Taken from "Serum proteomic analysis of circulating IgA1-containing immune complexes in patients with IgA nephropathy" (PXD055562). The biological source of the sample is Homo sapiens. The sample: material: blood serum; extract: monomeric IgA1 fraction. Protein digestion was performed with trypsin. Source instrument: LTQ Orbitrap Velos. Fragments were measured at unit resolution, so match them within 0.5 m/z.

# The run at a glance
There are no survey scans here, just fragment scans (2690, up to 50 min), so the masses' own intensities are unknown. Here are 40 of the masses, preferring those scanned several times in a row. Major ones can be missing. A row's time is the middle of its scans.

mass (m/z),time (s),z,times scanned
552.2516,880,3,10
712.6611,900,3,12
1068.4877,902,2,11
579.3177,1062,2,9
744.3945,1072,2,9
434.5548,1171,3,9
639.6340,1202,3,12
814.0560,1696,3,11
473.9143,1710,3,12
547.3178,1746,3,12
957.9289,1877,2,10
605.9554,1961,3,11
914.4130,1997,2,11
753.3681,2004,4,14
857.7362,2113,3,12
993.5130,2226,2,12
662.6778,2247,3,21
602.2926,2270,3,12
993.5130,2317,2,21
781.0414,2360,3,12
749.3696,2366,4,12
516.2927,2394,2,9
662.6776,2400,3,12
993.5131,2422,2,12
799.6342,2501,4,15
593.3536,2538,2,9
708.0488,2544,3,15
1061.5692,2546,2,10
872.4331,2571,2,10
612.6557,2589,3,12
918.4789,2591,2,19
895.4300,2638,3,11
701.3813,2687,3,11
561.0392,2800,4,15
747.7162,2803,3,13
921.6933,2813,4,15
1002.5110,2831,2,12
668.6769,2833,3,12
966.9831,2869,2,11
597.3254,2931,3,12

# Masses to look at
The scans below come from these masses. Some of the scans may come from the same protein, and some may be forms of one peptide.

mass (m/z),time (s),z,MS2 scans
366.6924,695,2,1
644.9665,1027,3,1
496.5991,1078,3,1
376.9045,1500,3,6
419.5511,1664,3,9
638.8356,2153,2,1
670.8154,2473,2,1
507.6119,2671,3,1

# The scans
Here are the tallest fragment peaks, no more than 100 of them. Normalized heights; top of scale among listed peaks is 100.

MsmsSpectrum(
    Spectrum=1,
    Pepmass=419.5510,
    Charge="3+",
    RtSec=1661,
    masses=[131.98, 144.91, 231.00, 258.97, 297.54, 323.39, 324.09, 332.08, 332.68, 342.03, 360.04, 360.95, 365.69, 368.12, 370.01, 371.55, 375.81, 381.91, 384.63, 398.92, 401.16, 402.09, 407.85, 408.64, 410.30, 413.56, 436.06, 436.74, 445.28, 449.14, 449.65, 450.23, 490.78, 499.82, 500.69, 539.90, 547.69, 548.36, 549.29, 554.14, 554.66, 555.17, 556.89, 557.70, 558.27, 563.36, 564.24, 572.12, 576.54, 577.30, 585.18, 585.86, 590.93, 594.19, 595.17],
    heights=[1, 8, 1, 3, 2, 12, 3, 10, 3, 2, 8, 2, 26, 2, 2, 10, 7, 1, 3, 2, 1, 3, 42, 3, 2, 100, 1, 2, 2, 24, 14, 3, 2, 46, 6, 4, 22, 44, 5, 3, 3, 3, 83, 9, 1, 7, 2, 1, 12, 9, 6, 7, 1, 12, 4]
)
Fragment ions: 368.12 -> y3 +VHL; 594.19 -> y5 +PE; 297.54 -> y5^2; 449.14 -> y7^2 +FR; 499.82 -> y8^2 +T; 556.89 -> y9^2 +N; 585.18 -> y10^2 +G; 144.91 -> b2 +SG; 258.97 -> b3 +N; 360.04 -> b4 +T; 563.36 -> b10^2; 547.69 -> y9-H2O^2; 332.08 -> b6^2 or a4; 371.55 -> b7-H2O^2 or y9^3; 413.56 -> parent-H2O^3; 360.95 -> b4 13C; 595.17 -> y5 13C
Ranked matches:
- SGNTFRPEVHL | 99%

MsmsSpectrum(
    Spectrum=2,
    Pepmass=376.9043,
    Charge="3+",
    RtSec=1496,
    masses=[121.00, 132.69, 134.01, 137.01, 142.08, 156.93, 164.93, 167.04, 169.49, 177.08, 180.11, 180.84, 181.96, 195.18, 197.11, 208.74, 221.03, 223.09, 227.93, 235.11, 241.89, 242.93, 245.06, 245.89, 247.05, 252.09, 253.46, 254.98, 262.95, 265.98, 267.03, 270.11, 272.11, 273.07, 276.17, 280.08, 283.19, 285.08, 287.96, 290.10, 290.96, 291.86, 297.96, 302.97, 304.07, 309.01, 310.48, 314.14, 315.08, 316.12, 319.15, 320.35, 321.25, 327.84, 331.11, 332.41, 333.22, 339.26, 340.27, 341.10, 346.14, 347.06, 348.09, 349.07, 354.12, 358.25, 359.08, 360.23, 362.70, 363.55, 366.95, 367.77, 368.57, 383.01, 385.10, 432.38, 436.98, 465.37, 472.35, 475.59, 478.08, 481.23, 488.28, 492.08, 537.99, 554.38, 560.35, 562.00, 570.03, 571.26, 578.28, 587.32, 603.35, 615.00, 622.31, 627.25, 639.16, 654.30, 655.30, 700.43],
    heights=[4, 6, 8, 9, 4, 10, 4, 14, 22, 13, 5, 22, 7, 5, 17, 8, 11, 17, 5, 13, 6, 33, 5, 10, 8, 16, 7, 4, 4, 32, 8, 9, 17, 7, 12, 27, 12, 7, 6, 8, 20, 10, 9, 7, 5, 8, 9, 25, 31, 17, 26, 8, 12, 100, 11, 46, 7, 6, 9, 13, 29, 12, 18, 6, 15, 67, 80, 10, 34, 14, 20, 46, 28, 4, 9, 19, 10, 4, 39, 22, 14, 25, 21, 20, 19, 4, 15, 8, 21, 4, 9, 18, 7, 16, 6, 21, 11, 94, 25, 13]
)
Fragment ions: none
Ranked matches: no reliable match

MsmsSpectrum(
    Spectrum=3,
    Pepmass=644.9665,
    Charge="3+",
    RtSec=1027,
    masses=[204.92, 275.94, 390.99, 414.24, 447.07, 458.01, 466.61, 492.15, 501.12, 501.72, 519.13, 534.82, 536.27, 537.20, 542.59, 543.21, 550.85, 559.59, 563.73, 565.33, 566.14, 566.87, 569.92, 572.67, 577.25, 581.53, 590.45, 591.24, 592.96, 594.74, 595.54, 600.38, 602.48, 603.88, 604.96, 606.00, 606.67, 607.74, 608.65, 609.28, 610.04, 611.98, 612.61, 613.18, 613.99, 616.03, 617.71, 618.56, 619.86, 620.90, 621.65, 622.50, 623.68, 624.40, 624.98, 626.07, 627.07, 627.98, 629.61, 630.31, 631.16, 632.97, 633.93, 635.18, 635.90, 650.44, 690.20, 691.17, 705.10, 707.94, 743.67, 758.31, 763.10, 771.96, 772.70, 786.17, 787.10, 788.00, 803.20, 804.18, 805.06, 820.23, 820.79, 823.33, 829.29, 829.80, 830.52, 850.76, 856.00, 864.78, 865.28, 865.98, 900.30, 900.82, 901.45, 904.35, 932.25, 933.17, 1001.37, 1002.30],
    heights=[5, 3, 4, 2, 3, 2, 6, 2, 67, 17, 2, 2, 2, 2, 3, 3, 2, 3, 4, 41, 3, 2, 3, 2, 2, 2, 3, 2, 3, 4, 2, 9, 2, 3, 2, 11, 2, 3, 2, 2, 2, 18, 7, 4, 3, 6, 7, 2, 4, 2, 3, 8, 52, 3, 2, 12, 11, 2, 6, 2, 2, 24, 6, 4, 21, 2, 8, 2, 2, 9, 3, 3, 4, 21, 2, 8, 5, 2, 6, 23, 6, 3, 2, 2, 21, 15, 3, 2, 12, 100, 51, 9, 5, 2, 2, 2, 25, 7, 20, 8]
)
Fragment ions: 447.07 -> y4; 690.20 -> y6 +DK; 803.20 -> y7 +I; 904.35 -> y8 +T; 1001.37 -> y9 +P; 501.12 -> y9^2; 565.33 -> y10^2 +K; 707.94 -> y13^2 +DGL; 771.96 -> y14^2 +Q; 829.29 -> y15^2 +D; 864.78 -> y16^2 +A; 626.07 -> y17^3 +M[Oxidation]; 204.92 -> b2 +GM[Oxidation]; 275.94 -> b3 +A; 390.99 -> b4 +D; 804.18 -> b8; 932.25 -> b9 +K; 856.00 -> y16-H2O^2; 805.06 -> b8 13C; 933.17 -> b9 13C; 1002.30 -> y9 13C
Ranked matches:
- GM[Oxidation]ADQDGLKPTIDKPSED | 99%

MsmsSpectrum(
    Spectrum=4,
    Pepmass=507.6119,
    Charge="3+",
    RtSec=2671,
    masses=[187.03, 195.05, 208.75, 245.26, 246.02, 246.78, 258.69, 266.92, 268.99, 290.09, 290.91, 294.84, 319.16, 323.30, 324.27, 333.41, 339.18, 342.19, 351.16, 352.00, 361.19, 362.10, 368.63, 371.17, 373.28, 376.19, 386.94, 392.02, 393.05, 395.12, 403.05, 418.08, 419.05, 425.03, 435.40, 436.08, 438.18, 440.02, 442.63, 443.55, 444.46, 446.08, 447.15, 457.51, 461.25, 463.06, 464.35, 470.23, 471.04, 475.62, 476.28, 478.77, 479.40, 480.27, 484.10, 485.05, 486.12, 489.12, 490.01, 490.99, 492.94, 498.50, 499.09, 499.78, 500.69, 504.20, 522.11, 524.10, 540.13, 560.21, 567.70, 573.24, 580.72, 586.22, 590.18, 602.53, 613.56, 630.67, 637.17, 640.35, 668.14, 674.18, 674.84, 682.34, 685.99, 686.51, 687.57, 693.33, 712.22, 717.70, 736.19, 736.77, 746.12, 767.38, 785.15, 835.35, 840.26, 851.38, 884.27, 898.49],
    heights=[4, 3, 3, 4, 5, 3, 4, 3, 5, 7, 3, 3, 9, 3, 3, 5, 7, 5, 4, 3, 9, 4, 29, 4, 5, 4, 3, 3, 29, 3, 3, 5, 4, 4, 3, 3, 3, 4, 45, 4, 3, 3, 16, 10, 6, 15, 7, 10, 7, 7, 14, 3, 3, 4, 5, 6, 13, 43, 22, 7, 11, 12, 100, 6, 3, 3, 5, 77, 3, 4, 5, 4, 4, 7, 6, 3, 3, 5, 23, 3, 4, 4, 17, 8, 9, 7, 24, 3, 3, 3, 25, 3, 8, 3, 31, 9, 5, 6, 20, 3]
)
Fragment ions: 246.02 -> y2 +VK; 524.10 -> y4 +YD; 637.17 -> y5 +L; 319.16 -> y5^2; 736.19 -> y6 +V; 368.63 -> y6^2; 835.35 -> y7 +V; 674.84 -> y12^2; 386.94 -> b4; 785.15 -> b8; 393.05 -> b8^2; 884.27 -> b9 +V; 442.63 -> b9^2; 499.09 -> b10^2 +L; 687.57 -> b13^2 +YDV
Ranked matches:
- TAVDGELVVLYDVK | 99%

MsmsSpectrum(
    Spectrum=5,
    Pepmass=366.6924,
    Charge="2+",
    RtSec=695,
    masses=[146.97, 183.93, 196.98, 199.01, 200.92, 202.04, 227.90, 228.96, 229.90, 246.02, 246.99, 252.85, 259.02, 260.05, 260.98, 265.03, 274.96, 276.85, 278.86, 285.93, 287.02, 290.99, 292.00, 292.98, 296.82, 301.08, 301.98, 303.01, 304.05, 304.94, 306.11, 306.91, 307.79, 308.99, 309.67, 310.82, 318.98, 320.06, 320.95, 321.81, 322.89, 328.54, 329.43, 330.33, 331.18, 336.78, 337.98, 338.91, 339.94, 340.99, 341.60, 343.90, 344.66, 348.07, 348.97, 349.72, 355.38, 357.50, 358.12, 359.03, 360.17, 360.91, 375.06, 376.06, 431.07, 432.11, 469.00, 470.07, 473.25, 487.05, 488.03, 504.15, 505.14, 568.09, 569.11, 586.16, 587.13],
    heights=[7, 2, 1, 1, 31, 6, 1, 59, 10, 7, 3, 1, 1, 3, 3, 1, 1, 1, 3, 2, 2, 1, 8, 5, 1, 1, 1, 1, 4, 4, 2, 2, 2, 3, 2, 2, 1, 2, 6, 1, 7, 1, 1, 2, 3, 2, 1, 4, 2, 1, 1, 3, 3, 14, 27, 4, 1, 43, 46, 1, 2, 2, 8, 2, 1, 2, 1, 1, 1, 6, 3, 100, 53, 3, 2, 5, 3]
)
Fragment ions: none
Ranked matches: unidentified

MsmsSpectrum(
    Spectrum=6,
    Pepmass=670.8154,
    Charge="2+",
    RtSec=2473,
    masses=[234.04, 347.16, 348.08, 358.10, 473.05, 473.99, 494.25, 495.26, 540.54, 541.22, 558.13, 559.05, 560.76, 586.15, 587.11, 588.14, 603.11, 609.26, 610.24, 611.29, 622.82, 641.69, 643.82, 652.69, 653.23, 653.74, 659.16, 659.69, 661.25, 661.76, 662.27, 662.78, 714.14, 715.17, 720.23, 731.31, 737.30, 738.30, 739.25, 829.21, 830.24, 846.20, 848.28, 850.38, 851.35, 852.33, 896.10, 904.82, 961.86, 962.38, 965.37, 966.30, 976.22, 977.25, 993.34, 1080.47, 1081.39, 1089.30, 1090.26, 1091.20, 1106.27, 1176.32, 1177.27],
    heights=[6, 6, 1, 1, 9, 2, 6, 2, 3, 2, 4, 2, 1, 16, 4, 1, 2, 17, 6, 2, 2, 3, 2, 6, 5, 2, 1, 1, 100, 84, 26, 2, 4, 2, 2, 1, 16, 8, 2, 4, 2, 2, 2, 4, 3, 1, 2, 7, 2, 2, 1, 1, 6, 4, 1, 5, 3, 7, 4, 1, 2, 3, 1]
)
Fragment ions: 234.04 -> y2 +SK; 737.30 -> y6; 850.38 -> y7 +L; 1080.47 -> y9 +DD; 1106.27 -> b9; 473.05 -> b4-NH3; 586.15 -> b5-NH3; 1089.30 -> b9-NH3; 1176.32 -> b10-NH3; 347.16 -> a3; 661.25 -> parent-H2O^2; 473.99 -> b4-NH3 13C; 587.11 -> b5-NH3 13C; 738.30 -> y6 13C; 1081.39 -> y9 13C; 1090.26 -> b9-NH3 13C; 1177.27 -> b10-NH3 13C
Ranked matches:
- MQDDLLM[Oxidation]DKSK isolated at M+1 | 95%

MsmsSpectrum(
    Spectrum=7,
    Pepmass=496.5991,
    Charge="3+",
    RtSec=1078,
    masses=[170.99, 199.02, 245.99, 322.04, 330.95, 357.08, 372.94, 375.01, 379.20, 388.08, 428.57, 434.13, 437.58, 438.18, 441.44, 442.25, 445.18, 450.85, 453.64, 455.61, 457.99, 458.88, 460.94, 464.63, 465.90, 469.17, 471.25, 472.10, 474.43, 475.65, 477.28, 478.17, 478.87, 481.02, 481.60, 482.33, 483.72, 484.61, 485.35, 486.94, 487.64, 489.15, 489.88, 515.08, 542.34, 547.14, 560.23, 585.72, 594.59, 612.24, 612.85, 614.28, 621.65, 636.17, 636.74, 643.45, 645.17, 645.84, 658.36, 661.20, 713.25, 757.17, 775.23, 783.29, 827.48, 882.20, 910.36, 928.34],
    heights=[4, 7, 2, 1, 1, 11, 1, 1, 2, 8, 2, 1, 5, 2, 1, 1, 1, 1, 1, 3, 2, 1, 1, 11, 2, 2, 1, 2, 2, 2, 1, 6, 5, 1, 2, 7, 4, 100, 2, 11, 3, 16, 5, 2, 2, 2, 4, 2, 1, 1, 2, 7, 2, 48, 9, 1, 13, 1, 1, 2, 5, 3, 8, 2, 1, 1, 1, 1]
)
Fragment ions: 245.99 -> y2 +AR; 489.15 -> y4 +NE; 560.23 -> y5 +A; 775.23 -> y7 +NT; 388.08 -> y7^2; 437.58 -> y8^2 +V; 486.94 -> y9^2 +V; 645.17 -> y12^2 +TSQ; 199.02 -> b2 +VV; 614.28 -> b6; 713.25 -> b7 +V; 464.63 -> b9^2 +NT; 621.65 -> b12^2 +ANE; 472.10 -> y4-NH3; 478.17 -> y9-H2O^2; 636.17 -> y12-H2O^2; 612.85 -> b12-H2O^2; 170.99 -> a2; 357.08 -> b7^2 or y3-H2O
Ranked matches:
- VVTSQVVNTANEAR | 99%

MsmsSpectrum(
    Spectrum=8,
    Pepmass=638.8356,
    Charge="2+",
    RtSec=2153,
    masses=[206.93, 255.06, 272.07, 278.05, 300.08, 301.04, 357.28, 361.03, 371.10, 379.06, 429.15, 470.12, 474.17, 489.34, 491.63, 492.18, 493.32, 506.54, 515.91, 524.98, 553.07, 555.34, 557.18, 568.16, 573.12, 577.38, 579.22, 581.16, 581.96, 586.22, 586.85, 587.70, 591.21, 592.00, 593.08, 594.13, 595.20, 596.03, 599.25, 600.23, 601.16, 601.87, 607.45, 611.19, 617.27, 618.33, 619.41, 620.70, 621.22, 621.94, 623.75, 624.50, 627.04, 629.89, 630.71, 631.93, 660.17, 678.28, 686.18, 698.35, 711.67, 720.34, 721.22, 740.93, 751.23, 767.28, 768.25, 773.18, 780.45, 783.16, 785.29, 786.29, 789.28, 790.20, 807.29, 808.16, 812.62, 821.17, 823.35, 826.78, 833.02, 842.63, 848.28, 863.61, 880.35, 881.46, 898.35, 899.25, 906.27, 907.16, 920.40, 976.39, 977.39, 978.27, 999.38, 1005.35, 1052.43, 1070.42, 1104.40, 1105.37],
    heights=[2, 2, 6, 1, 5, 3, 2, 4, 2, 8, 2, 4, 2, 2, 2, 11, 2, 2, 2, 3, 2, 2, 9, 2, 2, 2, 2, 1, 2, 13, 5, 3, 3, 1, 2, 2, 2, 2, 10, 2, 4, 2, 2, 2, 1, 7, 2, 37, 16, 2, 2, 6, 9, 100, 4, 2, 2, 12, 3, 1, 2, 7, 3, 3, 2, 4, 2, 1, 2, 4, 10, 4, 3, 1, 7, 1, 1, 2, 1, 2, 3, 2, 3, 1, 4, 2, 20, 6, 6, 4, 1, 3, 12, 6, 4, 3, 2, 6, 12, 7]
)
Fragment ions: 379.06 -> y4; 492.18 -> y5 +I; 591.21 -> y6 +V; 678.28 -> y7 +S; 807.29 -> y8 +E; 470.12 -> b4; 599.25 -> b5 +E; 686.18 -> b6 +S; 785.29 -> b7 +V; 898.35 -> b8 +I; 999.38 -> b9 +T; 1070.42 -> b10 +A; 361.03 -> y4-H2O; 474.17 -> y5-H2O; 789.28 -> y8-H2O; 767.28 -> b7-H2O; 880.35 -> b8-H2O; 1052.43 -> b10-H2O; 629.89 -> parent-H2O^2; 493.32 -> y5 13C; 600.23 -> b5 13C; 786.29 -> b7 13C; 790.20 -> y8-H2O 13C; 808.16 -> y8 13C; 881.46 -> b8-H2O 13C; 899.25 -> b8 13C
Ranked matches:
- LDQIESVITATS | 99%

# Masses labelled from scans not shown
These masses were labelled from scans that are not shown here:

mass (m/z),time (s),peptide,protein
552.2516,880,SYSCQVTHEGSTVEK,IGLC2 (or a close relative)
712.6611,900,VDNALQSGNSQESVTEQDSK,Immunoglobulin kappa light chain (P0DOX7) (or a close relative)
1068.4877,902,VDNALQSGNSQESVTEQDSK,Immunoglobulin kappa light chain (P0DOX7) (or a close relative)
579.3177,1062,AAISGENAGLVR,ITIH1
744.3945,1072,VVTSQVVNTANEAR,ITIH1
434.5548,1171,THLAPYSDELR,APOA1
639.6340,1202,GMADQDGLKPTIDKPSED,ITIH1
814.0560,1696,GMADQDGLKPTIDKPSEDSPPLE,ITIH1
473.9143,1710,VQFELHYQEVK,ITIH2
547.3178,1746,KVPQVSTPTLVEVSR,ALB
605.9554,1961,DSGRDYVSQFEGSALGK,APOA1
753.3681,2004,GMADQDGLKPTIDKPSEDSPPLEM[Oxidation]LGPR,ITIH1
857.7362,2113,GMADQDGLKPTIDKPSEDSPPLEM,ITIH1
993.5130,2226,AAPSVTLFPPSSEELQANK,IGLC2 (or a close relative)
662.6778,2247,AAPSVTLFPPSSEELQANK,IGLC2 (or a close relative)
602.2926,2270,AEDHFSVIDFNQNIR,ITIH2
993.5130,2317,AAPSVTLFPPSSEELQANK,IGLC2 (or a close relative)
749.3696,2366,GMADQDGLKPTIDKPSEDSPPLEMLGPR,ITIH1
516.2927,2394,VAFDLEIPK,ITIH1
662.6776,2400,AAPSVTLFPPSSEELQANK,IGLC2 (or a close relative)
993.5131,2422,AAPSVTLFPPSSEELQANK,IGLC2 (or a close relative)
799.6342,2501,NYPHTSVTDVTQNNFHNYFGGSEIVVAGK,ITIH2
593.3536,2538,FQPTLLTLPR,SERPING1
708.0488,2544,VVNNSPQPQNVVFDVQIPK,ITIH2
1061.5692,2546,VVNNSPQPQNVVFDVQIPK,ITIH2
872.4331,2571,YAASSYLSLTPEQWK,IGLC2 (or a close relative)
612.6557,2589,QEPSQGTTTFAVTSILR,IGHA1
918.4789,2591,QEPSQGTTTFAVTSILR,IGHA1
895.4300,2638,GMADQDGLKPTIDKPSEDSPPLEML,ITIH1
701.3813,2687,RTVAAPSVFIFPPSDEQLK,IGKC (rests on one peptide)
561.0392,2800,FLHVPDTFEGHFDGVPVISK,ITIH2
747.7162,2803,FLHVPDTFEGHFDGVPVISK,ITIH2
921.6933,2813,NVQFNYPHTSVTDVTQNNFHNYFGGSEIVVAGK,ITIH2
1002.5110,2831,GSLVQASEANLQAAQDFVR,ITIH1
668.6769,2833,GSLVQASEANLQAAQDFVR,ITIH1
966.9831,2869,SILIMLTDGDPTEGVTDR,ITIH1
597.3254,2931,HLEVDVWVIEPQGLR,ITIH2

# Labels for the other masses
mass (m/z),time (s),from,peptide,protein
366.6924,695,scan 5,unknown,-
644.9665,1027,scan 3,GM[Oxidation]ADQDGLKPTIDKPSED,ITIH1
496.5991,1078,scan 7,VVTSQVVNTANEAR,ITIH1
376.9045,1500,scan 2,unknown,-
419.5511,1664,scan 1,SGNTFRPEVHL,IGHA1 (or a close relative)
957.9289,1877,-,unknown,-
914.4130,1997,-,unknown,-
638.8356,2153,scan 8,LDQIESVITATS,ITIH2
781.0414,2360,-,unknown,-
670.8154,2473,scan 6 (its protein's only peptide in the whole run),MQDDLLM[Oxidation]DKSK isolated at M+1,CPEB3 (rests on one peptide)
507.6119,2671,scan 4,TAVDGELVVLYDVK,ITIH2

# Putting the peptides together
- Scans 3 and 7: 2 peptides of Inter-alpha-trypsin inhibitor heavy chain H1 (ITIH1, P19827). These scans cover residues 70-83 and 613-630 of its 911 residues.
- Scans 4 and 8: 2 peptides of Inter-alpha-trypsin inhibitor heavy chain H2 (ITIH2, P19823). These scans cover residues 267-280 and 538-549 of its 946 residues.